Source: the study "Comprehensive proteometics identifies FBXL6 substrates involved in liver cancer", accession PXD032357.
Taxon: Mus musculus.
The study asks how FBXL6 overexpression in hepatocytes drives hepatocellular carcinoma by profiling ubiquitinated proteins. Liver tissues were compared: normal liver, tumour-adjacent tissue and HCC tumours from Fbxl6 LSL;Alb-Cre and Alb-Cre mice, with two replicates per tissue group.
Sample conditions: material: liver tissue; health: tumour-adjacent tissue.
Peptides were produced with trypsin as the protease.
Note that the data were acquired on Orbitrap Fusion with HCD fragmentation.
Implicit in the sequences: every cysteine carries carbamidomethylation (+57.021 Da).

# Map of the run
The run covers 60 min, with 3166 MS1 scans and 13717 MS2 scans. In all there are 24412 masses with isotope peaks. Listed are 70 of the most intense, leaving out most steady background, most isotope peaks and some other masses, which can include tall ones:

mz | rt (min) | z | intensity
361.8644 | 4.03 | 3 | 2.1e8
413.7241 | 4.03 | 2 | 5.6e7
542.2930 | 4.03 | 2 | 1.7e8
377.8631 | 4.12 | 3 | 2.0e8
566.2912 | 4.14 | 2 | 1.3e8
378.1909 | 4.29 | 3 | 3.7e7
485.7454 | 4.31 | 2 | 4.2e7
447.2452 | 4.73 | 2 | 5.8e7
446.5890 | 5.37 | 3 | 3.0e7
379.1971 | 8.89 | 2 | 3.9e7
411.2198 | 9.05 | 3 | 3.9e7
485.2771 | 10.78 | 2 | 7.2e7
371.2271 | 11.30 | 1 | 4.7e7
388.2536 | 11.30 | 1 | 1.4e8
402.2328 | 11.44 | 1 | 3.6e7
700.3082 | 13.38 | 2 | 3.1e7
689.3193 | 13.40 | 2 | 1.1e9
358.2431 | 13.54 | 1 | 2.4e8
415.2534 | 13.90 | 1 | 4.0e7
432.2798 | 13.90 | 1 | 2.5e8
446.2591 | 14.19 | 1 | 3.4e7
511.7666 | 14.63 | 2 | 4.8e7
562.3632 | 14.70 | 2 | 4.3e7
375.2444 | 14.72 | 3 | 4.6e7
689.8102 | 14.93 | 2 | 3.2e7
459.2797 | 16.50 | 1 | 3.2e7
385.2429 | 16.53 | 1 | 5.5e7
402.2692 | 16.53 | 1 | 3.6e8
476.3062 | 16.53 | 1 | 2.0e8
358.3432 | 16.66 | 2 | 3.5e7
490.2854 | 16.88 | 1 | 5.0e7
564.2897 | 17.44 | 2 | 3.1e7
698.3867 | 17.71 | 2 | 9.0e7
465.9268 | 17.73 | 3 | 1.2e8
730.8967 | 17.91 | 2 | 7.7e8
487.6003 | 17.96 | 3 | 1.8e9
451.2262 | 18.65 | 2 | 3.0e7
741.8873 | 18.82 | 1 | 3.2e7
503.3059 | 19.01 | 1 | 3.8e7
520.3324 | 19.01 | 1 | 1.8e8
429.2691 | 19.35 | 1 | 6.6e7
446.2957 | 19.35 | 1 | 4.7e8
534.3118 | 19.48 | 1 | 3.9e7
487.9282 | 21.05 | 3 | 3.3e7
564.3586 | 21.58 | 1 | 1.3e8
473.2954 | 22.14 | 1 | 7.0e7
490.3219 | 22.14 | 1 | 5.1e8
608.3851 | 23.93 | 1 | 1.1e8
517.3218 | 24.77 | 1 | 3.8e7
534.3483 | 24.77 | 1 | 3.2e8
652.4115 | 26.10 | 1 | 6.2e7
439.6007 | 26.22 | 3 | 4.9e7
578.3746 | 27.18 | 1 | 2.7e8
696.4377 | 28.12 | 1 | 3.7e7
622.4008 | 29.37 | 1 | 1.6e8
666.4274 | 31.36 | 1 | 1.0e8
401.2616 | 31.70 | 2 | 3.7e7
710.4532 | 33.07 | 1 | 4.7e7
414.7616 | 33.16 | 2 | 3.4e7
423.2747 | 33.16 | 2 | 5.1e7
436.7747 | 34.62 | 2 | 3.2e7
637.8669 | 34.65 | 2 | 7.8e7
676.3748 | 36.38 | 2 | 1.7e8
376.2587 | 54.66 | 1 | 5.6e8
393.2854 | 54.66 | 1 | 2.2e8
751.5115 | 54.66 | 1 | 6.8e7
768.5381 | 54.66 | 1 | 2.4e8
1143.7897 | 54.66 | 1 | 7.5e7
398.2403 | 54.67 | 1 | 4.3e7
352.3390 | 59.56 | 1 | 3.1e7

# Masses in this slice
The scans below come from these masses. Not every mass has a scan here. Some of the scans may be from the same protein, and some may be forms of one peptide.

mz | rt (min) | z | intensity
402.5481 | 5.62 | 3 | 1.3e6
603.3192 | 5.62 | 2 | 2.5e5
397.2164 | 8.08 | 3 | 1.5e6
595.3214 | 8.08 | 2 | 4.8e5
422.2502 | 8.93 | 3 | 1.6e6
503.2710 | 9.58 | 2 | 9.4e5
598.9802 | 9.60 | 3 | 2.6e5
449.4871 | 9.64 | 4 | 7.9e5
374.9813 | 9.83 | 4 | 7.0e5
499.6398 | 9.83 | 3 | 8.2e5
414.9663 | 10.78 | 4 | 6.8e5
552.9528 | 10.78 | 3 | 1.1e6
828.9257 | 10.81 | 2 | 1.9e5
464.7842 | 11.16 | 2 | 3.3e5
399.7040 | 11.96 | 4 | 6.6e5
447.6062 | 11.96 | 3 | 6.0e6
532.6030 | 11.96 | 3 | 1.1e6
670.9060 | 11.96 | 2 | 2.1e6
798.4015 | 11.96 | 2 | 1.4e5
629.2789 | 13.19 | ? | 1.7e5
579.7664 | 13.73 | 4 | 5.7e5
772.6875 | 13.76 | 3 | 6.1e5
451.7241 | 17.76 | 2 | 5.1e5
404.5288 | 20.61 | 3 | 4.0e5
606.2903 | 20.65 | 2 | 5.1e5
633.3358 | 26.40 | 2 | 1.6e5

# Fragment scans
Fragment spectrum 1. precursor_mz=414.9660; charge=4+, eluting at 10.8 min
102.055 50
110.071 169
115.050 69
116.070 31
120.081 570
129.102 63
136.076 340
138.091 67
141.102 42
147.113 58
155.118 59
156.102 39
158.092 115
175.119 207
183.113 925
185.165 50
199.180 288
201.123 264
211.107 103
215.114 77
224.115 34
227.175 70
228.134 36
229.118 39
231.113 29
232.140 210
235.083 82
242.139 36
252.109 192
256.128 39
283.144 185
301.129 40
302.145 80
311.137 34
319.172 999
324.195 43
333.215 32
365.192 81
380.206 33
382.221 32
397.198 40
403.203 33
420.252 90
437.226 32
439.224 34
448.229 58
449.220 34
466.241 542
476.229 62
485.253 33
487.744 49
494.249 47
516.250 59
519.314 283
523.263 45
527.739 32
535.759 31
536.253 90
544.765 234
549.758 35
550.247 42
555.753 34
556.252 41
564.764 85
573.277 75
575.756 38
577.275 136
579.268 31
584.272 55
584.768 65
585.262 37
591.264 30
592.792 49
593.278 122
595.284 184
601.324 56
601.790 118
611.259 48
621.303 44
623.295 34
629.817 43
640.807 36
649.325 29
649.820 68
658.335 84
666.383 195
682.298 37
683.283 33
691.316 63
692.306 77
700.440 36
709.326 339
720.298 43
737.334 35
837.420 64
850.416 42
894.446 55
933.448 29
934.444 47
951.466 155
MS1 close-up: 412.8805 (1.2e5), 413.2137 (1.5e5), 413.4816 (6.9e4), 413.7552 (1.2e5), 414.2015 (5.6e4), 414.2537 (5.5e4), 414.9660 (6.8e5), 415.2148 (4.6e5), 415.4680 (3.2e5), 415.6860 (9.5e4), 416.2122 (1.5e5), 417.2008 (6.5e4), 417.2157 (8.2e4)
What each peak is:
175.119 y1
232.140 y2
319.172 y3
466.241 y4
595.284 y5
709.326 y6
951.466 y7
544.765 y8++
601.790 y9++
658.335 y10++
439.224 y10+++
229.118 b2
158.092 y1-NH3
215.114 y2-NH3
302.145 y3-NH3
448.229 y4-H2O
577.275 y5-H2O
691.316 y6-H2O
692.306 y6-NH3
933.448 y7-H2O
934.444 y7-NH3
535.759 y8-H2O++
536.253 y8-NH3++
593.278 y9-NH3++
649.325 y10-H2O++
649.820 y10-NH3++
211.107 b2-H2O
324.195 b3-H2O
102.055 a1
201.123 a2
199.180 int LL-CO
224.115 int NH-CO
227.175 int LL
228.134 int LN
252.109 int NH
365.192 int LNH
380.206 int HK(+114.04)
494.249 int NHK(+114.04)
110.071 immonium H
120.081 immonium F
Candidate: EVLLNHK(+114.04)NEFSGR
Probability: 99%
Probably mixed in: YFVSSVK, charge 2, m/z 415.23; its peaks: y1 147.113, b2 311.137, y3 333.215, y5 519.314, b5 584.272, y6 666.383

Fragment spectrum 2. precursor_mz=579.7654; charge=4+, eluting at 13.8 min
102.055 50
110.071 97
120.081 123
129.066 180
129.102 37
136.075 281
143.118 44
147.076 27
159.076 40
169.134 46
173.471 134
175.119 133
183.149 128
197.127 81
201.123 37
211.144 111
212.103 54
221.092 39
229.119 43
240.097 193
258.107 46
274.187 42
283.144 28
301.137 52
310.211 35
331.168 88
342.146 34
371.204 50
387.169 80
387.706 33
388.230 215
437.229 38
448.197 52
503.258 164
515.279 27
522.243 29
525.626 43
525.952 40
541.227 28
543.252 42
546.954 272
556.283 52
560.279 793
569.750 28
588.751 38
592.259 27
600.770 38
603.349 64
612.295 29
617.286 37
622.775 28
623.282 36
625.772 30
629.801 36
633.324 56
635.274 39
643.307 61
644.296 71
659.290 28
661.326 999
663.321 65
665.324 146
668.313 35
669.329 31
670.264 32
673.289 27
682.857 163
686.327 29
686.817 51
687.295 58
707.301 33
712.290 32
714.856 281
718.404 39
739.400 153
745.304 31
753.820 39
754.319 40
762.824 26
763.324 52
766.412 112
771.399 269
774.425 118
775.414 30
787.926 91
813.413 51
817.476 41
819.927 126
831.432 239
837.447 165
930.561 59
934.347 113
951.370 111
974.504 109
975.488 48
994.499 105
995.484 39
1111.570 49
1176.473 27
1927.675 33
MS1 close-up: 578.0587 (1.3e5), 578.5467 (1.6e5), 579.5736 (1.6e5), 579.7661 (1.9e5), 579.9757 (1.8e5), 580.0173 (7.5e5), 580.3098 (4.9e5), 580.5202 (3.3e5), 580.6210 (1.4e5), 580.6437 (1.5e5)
What each peak is:
175.119 y1
274.187 y2
388.230 y3
503.258 y4
560.279 y5
661.326 y6
331.168 y6++
387.706 y7++
831.432 y8
994.499 y9
682.857 y11++
258.107 b2
371.204 y3-NH3
543.252 y5-NH3
643.307 y6-H2O
644.296 y6-NH3
813.413 y8-H2O
240.097 b2-H2O
387.169 b3-H2O
687.295 b5-H2O
934.347 b7-H2O
588.751 b8-H2O++
762.824 b11-H2O++
102.055 a1
159.076 int TG
221.092 int YG
448.197 int FYH
110.071 immonium H
120.081 immonium F
136.075 immonium Y
Candidate: EQFYHSCK(+114.04)QYGITGDNVR
Probability: 99%
Probably mixed in: VPLVAM(+15.99)HHAYVVTER, charge 3, m/z 579.98; its peaks: b2 197.127, b3 310.211, y5 603.349, y6 766.412, y7 837.447, y8 974.504, y9 1111.570

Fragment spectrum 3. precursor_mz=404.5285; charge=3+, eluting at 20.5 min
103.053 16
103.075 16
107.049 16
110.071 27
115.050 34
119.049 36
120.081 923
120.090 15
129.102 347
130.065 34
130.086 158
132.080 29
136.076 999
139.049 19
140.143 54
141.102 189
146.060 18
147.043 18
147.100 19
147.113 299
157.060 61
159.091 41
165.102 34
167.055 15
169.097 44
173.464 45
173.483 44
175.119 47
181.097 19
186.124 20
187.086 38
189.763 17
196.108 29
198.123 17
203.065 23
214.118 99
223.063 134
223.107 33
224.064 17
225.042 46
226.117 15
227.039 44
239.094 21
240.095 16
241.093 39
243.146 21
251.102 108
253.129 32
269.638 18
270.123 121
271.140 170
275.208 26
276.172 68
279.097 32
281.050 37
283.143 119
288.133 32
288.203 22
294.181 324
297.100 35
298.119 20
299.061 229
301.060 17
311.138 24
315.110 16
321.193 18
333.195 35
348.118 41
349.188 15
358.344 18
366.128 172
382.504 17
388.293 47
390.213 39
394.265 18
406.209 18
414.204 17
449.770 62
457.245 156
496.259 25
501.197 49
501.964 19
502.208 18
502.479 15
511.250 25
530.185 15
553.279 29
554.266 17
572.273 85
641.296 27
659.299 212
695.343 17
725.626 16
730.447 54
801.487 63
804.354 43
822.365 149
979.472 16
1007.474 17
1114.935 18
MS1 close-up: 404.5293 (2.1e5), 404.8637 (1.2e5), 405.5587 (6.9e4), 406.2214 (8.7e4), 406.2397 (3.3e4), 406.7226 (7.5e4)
What each peak is:
147.113 y1
294.181 y2
457.245 y3
572.273 y4
659.299 y5
822.365 y6
390.213 b2
553.279 b3
129.102 y1-H2O
130.086 y1-NH3
276.172 y2-H2O
554.266 y4-H2O
641.296 y5-H2O
804.354 y6-H2O
203.065 int SD
223.107 int YS-CO
251.102 int YS
279.097 int DY
283.143 int YF-CO
311.138 int YF
348.118 int YSD-H2O
366.128 int YSD
406.209 int K(+114.04)Y
120.081 immonium F
136.076 immonium Y
Candidate: FK(+114.04)YSDYFK
Probability: 99%

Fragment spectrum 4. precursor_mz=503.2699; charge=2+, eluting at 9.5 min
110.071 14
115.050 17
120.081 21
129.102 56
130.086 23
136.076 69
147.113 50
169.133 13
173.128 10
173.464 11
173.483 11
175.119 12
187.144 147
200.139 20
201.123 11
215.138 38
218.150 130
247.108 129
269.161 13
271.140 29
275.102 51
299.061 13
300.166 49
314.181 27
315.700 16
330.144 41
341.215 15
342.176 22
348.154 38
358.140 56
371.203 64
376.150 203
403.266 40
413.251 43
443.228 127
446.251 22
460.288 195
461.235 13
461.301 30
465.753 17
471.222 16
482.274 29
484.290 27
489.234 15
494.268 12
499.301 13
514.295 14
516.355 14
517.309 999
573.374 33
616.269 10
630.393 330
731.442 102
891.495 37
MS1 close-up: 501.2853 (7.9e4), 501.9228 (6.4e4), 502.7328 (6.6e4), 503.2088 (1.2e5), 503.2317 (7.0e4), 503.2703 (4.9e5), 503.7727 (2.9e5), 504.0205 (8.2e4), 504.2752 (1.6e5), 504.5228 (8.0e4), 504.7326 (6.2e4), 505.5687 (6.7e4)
What each peak is:
147.113 y1
218.150 y2
460.288 y3
517.309 y4
630.393 y5
315.700 y5++
731.442 y6
275.102 b2
376.150 b3
489.234 b4
129.102 y1-H2O
130.086 y1-NH3
200.139 y2-H2O
201.123 y2-NH3
499.301 y4-H2O
358.140 b3-H2O
471.222 b4-H2O
247.108 a2
348.154 a3
494.268 precursor-H2O++
187.144 int TL-CO
215.138 int TL
300.166 int GK(+114.04)
314.181 int K(+114.04)A
371.203 int GK(+114.04)A
413.251 int LGK(+114.04)
484.290 int LGK(+114.04)A
514.295 int TLGK(+114.04)
136.076 immonium Y
Candidate: (-17.03)-QYTLGK(+114.04)AK
Probability: 99%

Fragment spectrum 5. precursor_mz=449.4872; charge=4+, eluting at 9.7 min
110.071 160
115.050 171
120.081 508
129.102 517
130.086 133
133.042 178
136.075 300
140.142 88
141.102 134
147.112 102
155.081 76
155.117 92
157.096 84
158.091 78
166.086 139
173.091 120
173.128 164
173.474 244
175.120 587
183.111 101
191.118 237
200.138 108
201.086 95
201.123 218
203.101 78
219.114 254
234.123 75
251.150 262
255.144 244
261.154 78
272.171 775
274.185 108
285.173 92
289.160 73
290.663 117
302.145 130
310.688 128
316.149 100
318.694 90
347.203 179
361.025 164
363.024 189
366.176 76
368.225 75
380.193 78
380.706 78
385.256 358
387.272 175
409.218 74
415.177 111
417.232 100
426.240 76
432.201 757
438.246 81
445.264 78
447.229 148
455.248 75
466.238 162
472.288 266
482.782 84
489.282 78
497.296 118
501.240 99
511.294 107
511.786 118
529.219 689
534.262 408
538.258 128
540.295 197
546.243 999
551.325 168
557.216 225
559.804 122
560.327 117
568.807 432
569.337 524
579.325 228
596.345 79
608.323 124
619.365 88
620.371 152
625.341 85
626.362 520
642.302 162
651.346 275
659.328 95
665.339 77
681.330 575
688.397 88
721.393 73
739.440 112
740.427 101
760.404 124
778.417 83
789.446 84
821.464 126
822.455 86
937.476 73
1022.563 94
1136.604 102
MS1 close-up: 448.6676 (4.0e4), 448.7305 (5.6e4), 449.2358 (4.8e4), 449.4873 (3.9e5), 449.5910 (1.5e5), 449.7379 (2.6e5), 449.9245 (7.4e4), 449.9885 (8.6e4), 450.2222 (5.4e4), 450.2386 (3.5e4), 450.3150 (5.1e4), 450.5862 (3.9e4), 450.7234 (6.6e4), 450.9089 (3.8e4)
What each peak is:
175.120 y1
272.171 y2
432.201 y3
546.243 y4
659.328 y5
665.339 y10++
200.138 b2
466.238 b4
579.325 b5
821.464 b6
511.294 b8++
1136.604 b9
568.807 b9++
625.341 b10++
417.232 b10+++
455.248 b11+++
158.091 y1-NH3
255.144 y2-NH3
415.177 y3-NH3
529.219 y4-NH3
642.302 y5-NH3
183.111 b2-NH3
559.804 b9-H2O++
438.246 a4
551.325 a5
316.149 int SLD
380.193 int EHL
110.071 immonium H
133.042 immonium C(cam)
Candidate: AKEHLK(+114.04)SLDINCPR
Probability: 98%

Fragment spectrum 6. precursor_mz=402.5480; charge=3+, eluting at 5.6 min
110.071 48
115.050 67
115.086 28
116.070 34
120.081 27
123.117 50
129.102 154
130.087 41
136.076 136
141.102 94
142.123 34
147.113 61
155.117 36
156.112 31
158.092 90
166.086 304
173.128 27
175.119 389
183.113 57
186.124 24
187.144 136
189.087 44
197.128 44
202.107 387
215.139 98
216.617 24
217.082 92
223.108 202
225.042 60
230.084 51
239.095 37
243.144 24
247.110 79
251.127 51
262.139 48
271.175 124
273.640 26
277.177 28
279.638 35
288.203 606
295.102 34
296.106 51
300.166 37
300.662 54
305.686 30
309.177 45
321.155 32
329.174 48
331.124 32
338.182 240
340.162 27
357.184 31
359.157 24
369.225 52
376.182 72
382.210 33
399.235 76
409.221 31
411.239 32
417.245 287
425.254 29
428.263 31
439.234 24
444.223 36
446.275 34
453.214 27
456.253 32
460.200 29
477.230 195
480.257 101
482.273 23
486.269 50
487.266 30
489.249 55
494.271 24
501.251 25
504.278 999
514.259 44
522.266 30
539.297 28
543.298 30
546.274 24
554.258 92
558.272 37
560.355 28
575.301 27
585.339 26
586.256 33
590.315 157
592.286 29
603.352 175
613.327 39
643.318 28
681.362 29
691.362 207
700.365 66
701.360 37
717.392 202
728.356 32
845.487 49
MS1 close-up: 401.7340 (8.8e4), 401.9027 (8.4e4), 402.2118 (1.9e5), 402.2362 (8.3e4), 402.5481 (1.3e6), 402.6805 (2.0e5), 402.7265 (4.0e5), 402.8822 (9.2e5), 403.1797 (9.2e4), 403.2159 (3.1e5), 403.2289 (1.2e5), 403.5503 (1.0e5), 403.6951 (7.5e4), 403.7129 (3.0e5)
What each peak is:
175.119 y1
288.203 y2
417.245 y3
504.278 y4
603.352 y5
717.392 y6
247.110 b2
489.249 b3
158.092 y1-NH3
271.175 y2-NH3
399.235 y3-H2O
486.269 y4-H2O
585.339 y5-H2O
700.365 y6-NH3
183.113 b2-CH4SO
425.254 b3-CH4SO
539.297 b4-CH4SO
456.253 int K(+114.04)NV
Candidate: VM(+15.99)K(+114.04)NVSEIR
Probability: 99%

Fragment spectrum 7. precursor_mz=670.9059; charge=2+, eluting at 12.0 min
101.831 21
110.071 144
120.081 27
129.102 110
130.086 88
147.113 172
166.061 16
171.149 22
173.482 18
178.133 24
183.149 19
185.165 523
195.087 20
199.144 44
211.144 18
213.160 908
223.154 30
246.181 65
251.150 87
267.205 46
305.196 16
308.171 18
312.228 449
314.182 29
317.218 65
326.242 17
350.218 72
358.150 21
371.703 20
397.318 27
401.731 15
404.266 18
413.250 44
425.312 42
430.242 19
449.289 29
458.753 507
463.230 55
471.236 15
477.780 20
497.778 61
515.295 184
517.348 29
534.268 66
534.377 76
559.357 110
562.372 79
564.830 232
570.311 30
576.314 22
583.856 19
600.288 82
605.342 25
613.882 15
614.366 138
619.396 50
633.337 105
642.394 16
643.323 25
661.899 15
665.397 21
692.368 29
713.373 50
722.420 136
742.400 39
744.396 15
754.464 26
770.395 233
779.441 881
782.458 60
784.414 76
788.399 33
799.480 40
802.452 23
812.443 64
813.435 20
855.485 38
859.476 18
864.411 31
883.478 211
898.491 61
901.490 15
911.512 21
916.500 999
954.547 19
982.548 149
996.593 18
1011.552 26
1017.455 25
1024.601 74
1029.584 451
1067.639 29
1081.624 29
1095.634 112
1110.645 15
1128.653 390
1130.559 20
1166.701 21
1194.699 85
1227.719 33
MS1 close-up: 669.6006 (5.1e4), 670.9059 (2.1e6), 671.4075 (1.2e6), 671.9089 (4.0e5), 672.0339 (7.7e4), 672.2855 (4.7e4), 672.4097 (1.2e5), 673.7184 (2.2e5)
What each peak is:
147.113 y1
246.181 y2
317.218 y3
559.357 y4
722.420 y5
779.441 y6
916.500 y7
458.753 y7++
1029.584 y8
515.295 y8++
1128.653 y9
564.830 y9++
1227.719 y10
614.366 y10++
213.160 b2
312.228 b3
425.312 b4
562.372 b5
619.396 b6
782.458 b7
1024.601 b8
1095.634 b9
1194.699 b10
129.102 y1-H2O
130.086 y1-NH3
185.165 a2
397.318 a4
534.377 a5
754.464 a7
996.593 a8
1067.639 a9
1166.701 a10
661.899 precursor-H2O++
171.149 int VV-CO
195.087 int HG
199.144 int VV
223.154 int LH-CO
251.150 int LH
308.171 int LHG
314.182 int K(+114.04)A
350.218 int VLH
358.150 int HGY
413.250 int K(+114.04)AV
449.289 int VVLH
463.230 int GYK(+114.04)
471.236 int LHGY
534.268 int GYK(+114.04)A
576.314 int YK(+114.04)AV
600.288 int HGYK(+114.04)
110.071 immonium H
Candidate: IVVLHGYK(+114.04)AVK
Probability: 99%

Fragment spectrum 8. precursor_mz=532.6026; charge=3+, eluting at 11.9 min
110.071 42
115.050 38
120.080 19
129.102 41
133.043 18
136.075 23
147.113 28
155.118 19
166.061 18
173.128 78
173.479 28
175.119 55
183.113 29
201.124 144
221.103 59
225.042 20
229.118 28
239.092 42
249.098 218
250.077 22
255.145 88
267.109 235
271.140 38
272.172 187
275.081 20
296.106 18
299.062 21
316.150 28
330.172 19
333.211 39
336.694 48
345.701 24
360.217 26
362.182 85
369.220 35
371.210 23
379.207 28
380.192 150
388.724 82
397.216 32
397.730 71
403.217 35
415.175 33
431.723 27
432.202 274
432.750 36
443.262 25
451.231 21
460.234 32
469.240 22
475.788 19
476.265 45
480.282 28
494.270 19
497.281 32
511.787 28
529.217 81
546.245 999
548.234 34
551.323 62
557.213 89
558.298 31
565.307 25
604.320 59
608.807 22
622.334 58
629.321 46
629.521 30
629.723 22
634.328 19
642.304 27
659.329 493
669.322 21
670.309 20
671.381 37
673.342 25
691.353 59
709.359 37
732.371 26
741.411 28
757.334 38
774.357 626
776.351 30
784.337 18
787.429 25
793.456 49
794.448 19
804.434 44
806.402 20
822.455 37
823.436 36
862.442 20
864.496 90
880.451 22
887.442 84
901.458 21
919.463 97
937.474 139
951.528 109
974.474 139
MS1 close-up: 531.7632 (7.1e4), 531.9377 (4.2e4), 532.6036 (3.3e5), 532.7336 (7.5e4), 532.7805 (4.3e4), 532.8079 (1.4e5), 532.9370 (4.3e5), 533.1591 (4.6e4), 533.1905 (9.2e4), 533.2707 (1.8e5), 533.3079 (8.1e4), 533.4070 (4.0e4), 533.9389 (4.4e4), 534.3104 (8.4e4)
Relative to scan 5, this peptide measures about 199.13 Da lighter. Shared peaks include that scan's y1, y2, y3, y4 and y5. Shifted by that mass, divided by the ion's charge: that scan's b4 to 267.109 (b2 here), b5 to 380.192 (b3 here), b6 to 622.334 (b4 here), b9 to 937.474 (b7 here), b9++ to 469.240 (b7++ here).
What each peak is:
175.119 y1
272.172 y2
432.202 y3
546.245 y4
659.329 y5
774.357 y6
887.442 y7
974.474 y8
608.807 y9++
267.109 b2
380.192 b3
622.334 b4
709.359 b5
937.474 b7
469.240 b7++
255.145 y2-NH3
415.175 y3-NH3
529.217 y4-NH3
642.304 y5-NH3
757.334 y6-NH3
249.098 b2-H2O
362.182 b3-H2O
604.320 b4-H2O
691.353 b5-H2O
804.434 b6-H2O
403.217 b6-NH3++
919.463 b7-H2O
460.234 b7-H2O++
173.128 int SL-CO
183.113 int SL-H2O
201.124 int SL
229.118 int LD
275.081 int NC
316.150 int SLD
443.262 int LK(+114.04)S
110.071 immonium H
133.043 immonium C(cam)
Candidate: EHLK(+114.04)SLDINCPR
Probability: 99%

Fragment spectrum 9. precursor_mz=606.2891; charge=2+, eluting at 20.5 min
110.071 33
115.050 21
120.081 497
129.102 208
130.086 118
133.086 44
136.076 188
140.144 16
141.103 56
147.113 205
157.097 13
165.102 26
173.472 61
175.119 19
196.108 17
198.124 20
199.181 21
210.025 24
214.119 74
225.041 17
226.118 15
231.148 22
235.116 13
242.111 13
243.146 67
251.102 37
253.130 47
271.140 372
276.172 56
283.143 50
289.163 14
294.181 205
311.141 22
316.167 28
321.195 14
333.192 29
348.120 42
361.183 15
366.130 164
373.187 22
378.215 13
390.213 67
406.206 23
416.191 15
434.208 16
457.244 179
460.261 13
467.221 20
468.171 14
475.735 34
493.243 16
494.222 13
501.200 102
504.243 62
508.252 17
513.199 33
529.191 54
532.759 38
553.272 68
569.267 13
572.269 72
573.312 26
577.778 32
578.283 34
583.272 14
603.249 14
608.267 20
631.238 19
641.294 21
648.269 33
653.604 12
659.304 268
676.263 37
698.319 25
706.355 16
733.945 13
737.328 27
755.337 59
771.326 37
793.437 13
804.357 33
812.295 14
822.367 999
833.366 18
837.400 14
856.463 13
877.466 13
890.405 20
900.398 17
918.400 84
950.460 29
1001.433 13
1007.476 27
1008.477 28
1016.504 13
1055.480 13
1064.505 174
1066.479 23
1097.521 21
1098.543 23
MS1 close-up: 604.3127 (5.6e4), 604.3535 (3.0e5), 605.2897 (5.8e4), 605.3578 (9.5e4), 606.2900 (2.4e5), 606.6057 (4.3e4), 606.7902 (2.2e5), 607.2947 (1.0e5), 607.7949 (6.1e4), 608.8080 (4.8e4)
The same neutral mass as scan 3, at another charge and at about the same time. The peaks in common include that scan's b2, b3, y1, y2, y3, y4, y5 and y6.
What each peak is:
147.113 y1
294.181 y2
457.244 y3
572.269 y4
659.304 y5
822.367 y6
1064.505 y7
532.759 y7++
390.213 b2
553.272 b3
755.337 b5
918.400 b6
129.102 y1-H2O
130.086 y1-NH3
276.172 y2-H2O
641.294 y5-H2O
804.357 y6-H2O
373.187 b2-NH3
737.328 b5-H2O
890.405 a6
251.102 int YS
283.143 int YF-CO
311.141 int YF
348.120 int YSD-H2O
366.130 int YSD
378.215 int K(+114.04)Y-CO
406.206 int K(+114.04)Y
493.243 int K(+114.04)YS
513.199 int SDYF
529.191 int YSDY
608.267 int K(+114.04)YSD
120.081 immonium F
136.076 immonium Y
Candidate: FK(+114.04)YSDYFK
Probability: 99%

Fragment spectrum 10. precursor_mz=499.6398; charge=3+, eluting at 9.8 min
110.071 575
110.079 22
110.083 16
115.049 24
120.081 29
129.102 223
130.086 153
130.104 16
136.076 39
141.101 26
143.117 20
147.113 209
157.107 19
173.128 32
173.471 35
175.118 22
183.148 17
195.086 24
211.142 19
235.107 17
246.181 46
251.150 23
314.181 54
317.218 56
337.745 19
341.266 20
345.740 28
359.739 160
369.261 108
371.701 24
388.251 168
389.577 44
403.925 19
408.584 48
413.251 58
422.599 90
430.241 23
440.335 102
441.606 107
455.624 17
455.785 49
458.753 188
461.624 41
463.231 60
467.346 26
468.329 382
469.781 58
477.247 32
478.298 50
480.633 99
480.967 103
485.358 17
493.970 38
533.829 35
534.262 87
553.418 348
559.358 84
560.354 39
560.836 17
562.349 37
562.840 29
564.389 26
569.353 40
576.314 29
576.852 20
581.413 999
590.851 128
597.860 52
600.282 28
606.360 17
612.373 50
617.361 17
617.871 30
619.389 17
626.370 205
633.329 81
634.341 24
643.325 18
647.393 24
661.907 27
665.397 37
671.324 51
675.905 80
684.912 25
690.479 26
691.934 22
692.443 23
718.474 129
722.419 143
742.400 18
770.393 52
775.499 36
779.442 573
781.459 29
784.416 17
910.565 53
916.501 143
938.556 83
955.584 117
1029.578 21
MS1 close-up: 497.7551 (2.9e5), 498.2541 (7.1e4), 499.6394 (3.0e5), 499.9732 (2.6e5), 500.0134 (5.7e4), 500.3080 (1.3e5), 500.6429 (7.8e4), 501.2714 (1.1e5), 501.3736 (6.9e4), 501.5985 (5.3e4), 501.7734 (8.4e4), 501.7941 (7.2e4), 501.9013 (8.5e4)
Against scan 7, this peptide measures about 156.10 Da heavier. The peaks in common include scan 7's y2, y3, y4, y5, y6, y7, y7++ and y8. Shifted by that mass: scan 7's b2 to 369.261 (b3 here), b3 to 468.329 (b4 here), b4 to 581.413 (b5 here), b5 to 718.474 (b6 here), b6 to 775.499 (b7 here).
What each peak is:
147.113 y1
246.181 y2
317.218 y3
559.358 y4
722.419 y5
779.442 y6
916.501 y7
458.753 y7++
1029.578 y8
369.261 b3
468.329 b4
581.413 b5
718.474 b6
359.739 b6++
775.499 b7
388.251 b7++
938.556 b8
469.781 b8++
590.851 b9++
626.370 b10++
675.905 b11++
129.102 y1-H2O
130.086 y1-NH3
564.389 b5-NH3
617.361 b10-H2O++
341.266 a3
440.335 a4
553.418 a5
690.479 a6
910.565 a8
493.970 precursor-NH3+++
195.086 int HG
251.150 int LH
314.181 int K(+114.04)A
413.251 int K(+114.04)AV
463.231 int GYK(+114.04)
477.247 int YK(+114.04)A
576.314 int YK(+114.04)AV
110.071 immonium H
136.076 immonium Y
130.104 y1-H2O isotope
Candidate: RIVVLHGYK(+114.04)AVK
Probability: 99%

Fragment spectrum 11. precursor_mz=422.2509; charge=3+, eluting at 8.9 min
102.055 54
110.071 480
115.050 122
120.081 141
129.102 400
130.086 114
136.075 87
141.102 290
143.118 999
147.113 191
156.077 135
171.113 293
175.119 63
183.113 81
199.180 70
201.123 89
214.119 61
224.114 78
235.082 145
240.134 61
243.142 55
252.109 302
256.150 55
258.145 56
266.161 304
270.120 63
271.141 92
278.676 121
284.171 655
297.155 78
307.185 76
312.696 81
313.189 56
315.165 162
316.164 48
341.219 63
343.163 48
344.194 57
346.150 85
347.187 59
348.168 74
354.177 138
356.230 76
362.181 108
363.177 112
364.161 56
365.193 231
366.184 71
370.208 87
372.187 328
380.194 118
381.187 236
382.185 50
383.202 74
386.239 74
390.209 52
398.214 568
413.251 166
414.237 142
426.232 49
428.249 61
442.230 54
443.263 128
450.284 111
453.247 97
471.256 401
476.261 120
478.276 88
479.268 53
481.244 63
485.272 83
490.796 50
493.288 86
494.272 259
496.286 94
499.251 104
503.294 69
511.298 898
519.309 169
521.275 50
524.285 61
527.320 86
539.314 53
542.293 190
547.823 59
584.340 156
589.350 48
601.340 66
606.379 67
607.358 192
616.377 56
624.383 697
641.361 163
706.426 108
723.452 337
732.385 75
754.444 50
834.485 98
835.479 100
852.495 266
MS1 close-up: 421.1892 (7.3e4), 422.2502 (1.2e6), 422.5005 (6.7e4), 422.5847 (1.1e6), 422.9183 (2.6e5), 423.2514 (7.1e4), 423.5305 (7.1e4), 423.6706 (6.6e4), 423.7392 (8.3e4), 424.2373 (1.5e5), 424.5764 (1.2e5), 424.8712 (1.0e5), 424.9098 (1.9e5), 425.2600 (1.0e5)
What each peak is:
147.113 y1
284.171 y2
398.214 y3
511.298 y4
256.150 y4++
624.383 y5
312.696 y5++
723.452 y6
852.495 y7
547.823 y8++
171.113 b2
413.251 b3
542.293 b4
641.361 b5
754.444 b6
129.102 y1-H2O
130.086 y1-NH3
266.161 y2-H2O
381.187 y3-NH3
493.288 y4-H2O
494.272 y4-NH3
607.358 y5-NH3
706.426 y6-NH3
834.485 y7-H2O
524.285 b4-H2O
143.118 a2
224.114 int NH-CO
252.109 int NH
341.219 int LLN
344.194 int K(+114.04)E-CO
354.177 int K(+114.04)E-H2O
365.193 int LNH
372.187 int K(+114.04)E
453.247 int VK(+114.04)E-H2O
471.256 int VK(+114.04)E
478.276 int LLNH
584.340 int K(+114.04)EVL
102.055 immonium E
110.071 immonium H
Candidate: AVK(+114.04)EVLLNHK
Probability: 99%

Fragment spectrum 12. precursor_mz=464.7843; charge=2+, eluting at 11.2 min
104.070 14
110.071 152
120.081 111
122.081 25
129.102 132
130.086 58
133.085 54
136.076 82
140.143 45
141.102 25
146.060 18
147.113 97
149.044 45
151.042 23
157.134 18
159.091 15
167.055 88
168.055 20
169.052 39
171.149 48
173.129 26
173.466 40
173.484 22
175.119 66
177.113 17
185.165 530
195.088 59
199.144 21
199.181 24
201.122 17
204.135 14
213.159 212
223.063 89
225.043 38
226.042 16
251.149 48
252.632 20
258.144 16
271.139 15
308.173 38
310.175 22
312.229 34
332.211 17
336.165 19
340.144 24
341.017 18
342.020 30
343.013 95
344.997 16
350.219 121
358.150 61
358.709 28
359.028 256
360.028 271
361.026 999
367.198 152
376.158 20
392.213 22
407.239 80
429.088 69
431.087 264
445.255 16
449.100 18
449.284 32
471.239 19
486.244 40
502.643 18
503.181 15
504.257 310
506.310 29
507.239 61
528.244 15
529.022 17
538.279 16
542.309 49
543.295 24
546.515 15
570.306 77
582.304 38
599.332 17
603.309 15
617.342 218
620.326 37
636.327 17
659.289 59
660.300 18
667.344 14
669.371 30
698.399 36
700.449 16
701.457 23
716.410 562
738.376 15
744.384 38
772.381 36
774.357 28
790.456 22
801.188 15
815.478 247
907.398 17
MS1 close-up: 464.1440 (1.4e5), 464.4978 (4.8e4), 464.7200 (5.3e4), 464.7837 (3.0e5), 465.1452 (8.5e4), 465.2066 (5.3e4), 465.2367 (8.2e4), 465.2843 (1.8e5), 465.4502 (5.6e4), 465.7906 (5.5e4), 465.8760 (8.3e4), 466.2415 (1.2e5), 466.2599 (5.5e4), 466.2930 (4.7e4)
Against scan 7, the neutral mass is about 412.24 Da lighter. Recurring here: that scan's b2, b3 and y1. Moved by the same mass, divided by the ion's charge: scan 7's y5 to 310.175 (y2 here), y6 to 367.198 (y3 here), y7 to 504.257 (y4 here), y7++ to 252.632 (y4++ here), y8 to 617.342 (y5 here).
What each peak is:
147.113 y1
310.175 y2
367.198 y3
504.257 y4
252.632 y4++
617.342 y5
716.410 y6
358.709 y6++
815.478 y7
213.159 b2
312.229 b3
129.102 y1-H2O
130.086 y1-NH3
486.244 y4-H2O
185.165 a2
308.173 int LHG
350.219 int VLH
358.150 int HGY
407.239 int VLHG
449.284 int VVLH
110.071 immonium H
136.076 immonium Y
Candidate: IVVLHGYK
Probability: 99%

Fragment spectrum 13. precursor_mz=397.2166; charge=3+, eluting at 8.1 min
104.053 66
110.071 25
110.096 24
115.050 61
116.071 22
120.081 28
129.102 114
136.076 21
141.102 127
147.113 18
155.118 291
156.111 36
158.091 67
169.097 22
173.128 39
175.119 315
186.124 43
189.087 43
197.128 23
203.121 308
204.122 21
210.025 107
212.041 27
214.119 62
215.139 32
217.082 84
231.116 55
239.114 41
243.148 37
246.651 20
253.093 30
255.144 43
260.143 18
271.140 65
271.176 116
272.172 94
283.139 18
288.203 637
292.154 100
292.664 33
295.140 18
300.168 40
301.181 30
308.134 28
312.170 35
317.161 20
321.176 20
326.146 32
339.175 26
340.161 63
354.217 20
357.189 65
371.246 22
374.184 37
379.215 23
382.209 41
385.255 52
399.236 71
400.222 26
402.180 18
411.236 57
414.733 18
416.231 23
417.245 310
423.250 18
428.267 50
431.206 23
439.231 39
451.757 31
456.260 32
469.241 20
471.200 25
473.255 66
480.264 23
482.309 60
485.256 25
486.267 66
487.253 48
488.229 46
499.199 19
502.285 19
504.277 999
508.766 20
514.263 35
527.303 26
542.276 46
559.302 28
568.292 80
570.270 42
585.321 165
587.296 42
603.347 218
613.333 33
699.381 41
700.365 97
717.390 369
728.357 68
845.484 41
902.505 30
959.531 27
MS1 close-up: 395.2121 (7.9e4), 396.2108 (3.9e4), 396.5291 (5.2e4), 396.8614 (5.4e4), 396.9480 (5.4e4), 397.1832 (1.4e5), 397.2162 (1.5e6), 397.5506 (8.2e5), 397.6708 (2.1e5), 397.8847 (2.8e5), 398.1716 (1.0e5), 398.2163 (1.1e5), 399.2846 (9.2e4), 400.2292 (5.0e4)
Against scan 6, this peptide measures about 15.99 Da lighter. Shared peaks include scan 6's y1, y2, y3, y4, y5 and y6. Moved by the same mass: scan 6's b2 to 231.116, b3 to 473.255.
What each peak is:
175.119 y1
288.203 y2
417.245 y3
504.277 y4
603.347 y5
717.390 y6
959.531 y7
480.264 y7++
231.116 b2
473.255 b3
587.296 b4
158.091 y1-NH3
271.176 y2-NH3
399.236 y3-H2O
400.222 y3-NH3
486.267 y4-H2O
487.253 y4-NH3
699.381 y6-H2O
700.365 y6-NH3
570.270 b4-NH3
203.121 a2
559.302 a4
186.124 int NV-CO
189.087 int SE-CO
214.119 int NV
217.082 int SE
357.189 int K(+114.04)N
374.184 int MK(+114.04)
456.260 int K(+114.04)NV
488.229 int MK(+114.04)N
104.053 immonium M
Candidate: VMK(+114.04)NVSEIR
Probability: 99%

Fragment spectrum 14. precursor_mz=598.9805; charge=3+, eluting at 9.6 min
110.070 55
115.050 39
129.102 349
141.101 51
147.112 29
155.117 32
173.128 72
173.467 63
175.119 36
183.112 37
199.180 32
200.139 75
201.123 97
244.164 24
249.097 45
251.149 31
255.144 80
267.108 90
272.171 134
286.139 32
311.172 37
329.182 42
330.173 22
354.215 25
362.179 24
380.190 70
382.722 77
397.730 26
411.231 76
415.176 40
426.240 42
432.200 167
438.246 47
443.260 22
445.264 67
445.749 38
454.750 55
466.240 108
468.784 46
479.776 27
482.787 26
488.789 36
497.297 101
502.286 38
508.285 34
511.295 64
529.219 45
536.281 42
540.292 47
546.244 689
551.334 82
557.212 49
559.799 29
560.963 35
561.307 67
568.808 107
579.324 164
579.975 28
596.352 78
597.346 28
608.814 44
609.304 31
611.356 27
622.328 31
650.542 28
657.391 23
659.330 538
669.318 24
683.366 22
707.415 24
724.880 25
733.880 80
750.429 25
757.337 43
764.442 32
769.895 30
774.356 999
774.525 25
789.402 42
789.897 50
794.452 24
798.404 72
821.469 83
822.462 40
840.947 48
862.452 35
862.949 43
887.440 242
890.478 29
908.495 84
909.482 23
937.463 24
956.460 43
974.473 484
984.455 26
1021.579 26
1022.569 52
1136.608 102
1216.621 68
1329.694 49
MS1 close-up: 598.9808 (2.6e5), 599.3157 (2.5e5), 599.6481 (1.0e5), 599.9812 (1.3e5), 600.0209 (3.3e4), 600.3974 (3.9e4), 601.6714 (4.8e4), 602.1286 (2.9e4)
The same neutral mass as scan 5, at another charge and at about the same time. The peaks in common include scan 5's b8++, b9, b9++, y1, y2, y3, y4 and y5.
What each peak is:
175.119 y1
272.171 y2
432.200 y3
546.244 y4
659.330 y5
330.173 y5++
774.356 y6
887.440 y7
974.473 y8
1216.621 y9
608.814 y9++
1329.694 y10
733.880 y11++
798.404 y12++
862.452 y13++
200.139 b2
329.182 b3
466.240 b4
579.324 b5
821.469 b6
411.231 b6++
908.495 b7
454.750 b7++
1021.579 b8
511.295 b8++
1136.608 b9
568.808 b9++
255.144 y2-NH3
415.176 y3-NH3
529.219 y4-NH3
757.337 y6-NH3
956.460 y8-H2O
724.880 y11-H2O++
789.402 y12-H2O++
789.897 y12-NH3++
183.112 b2-NH3
311.172 b3-H2O
561.307 b5-H2O
890.478 b7-H2O
445.749 b7-H2O++
502.286 b8-H2O++
559.799 b9-H2O++
438.246 a4
551.334 a5
173.128 int SL-CO
201.123 int SL
249.097 int EH-H2O
251.149 int HL
267.108 int EH
380.190 int EHL
443.260 int LK(+114.04)S
508.285 int KEHL
622.328 int EHLK(+114.04)
110.070 immonium H
862.949 y13++ isotope
Candidate: AKEHLK(+114.04)SLDINCPR
Probability: 99%

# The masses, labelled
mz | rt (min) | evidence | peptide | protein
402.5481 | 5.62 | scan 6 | VM(+15.99)K(+114.04)NVSEIR | Cyp2e1
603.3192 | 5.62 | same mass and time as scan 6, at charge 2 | VM(+15.99)K(+114.04)NVSEIR | Cyp2e1
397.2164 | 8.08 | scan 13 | VMK(+114.04)NVSEIR | Cyp2e1
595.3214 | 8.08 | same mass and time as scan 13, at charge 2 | VMK(+114.04)NVSEIR | Cyp2e1
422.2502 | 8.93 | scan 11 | AVK(+114.04)EVLLNHK | Cyp2e1
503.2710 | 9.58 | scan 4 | (-17.03)-QYTLGK(+114.04)AK | Cyp2e1
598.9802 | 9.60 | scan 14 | AKEHLK(+114.04)SLDINCPR | Cyp2e1
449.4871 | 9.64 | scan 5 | AKEHLK(+114.04)SLDINCPR | Cyp2e1
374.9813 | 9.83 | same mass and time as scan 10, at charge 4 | RIVVLHGYK(+114.04)AVK | Cyp2e1
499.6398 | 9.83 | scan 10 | RIVVLHGYK(+114.04)AVK | Cyp2e1
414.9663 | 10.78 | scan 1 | EVLLNHK(+114.04)NEFSGR | Cyp2e1
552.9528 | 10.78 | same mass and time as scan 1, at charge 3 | EVLLNHK(+114.04)NEFSGR | Cyp2e1
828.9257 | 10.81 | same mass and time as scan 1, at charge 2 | EVLLNHK(+114.04)NEFSGR | Cyp2e1
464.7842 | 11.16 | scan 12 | IVVLHGYK | Cyp2e1
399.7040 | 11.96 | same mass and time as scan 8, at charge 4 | EHLK(+114.04)SLDINCPR | Cyp2e1
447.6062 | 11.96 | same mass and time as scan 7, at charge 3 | IVVLHGYK(+114.04)AVK | Cyp2e1
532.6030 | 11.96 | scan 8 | EHLK(+114.04)SLDINCPR | Cyp2e1
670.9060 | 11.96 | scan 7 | IVVLHGYK(+114.04)AVK | Cyp2e1
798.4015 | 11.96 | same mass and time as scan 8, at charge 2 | EHLK(+114.04)SLDINCPR | Cyp2e1
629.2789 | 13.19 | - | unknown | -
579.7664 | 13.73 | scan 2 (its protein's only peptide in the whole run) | EQFYHSCK(+114.04)QYGITGDNVR | Cdk5rap3 (rests on one peptide)
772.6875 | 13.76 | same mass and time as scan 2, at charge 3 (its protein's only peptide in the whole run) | EQFYHSCK(+114.04)QYGITGDNVR | Cdk5rap3 (rests on one peptide)
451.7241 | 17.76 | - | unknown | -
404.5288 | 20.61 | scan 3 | FK(+114.04)YSDYFK | Cyp2e1
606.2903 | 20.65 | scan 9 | FK(+114.04)YSDYFK | Cyp2e1
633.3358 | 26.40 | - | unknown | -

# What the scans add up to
- Scans 1, 3, 4, 5, 6, 7, 8, 9, 10, 11, 12, 13 and 14: 10 peptides of Cytochrome P450 2E1 (Cyp2e1, Q05421). These scans cover residues 76-100, 235-263 and 421-428 of its 493 residues.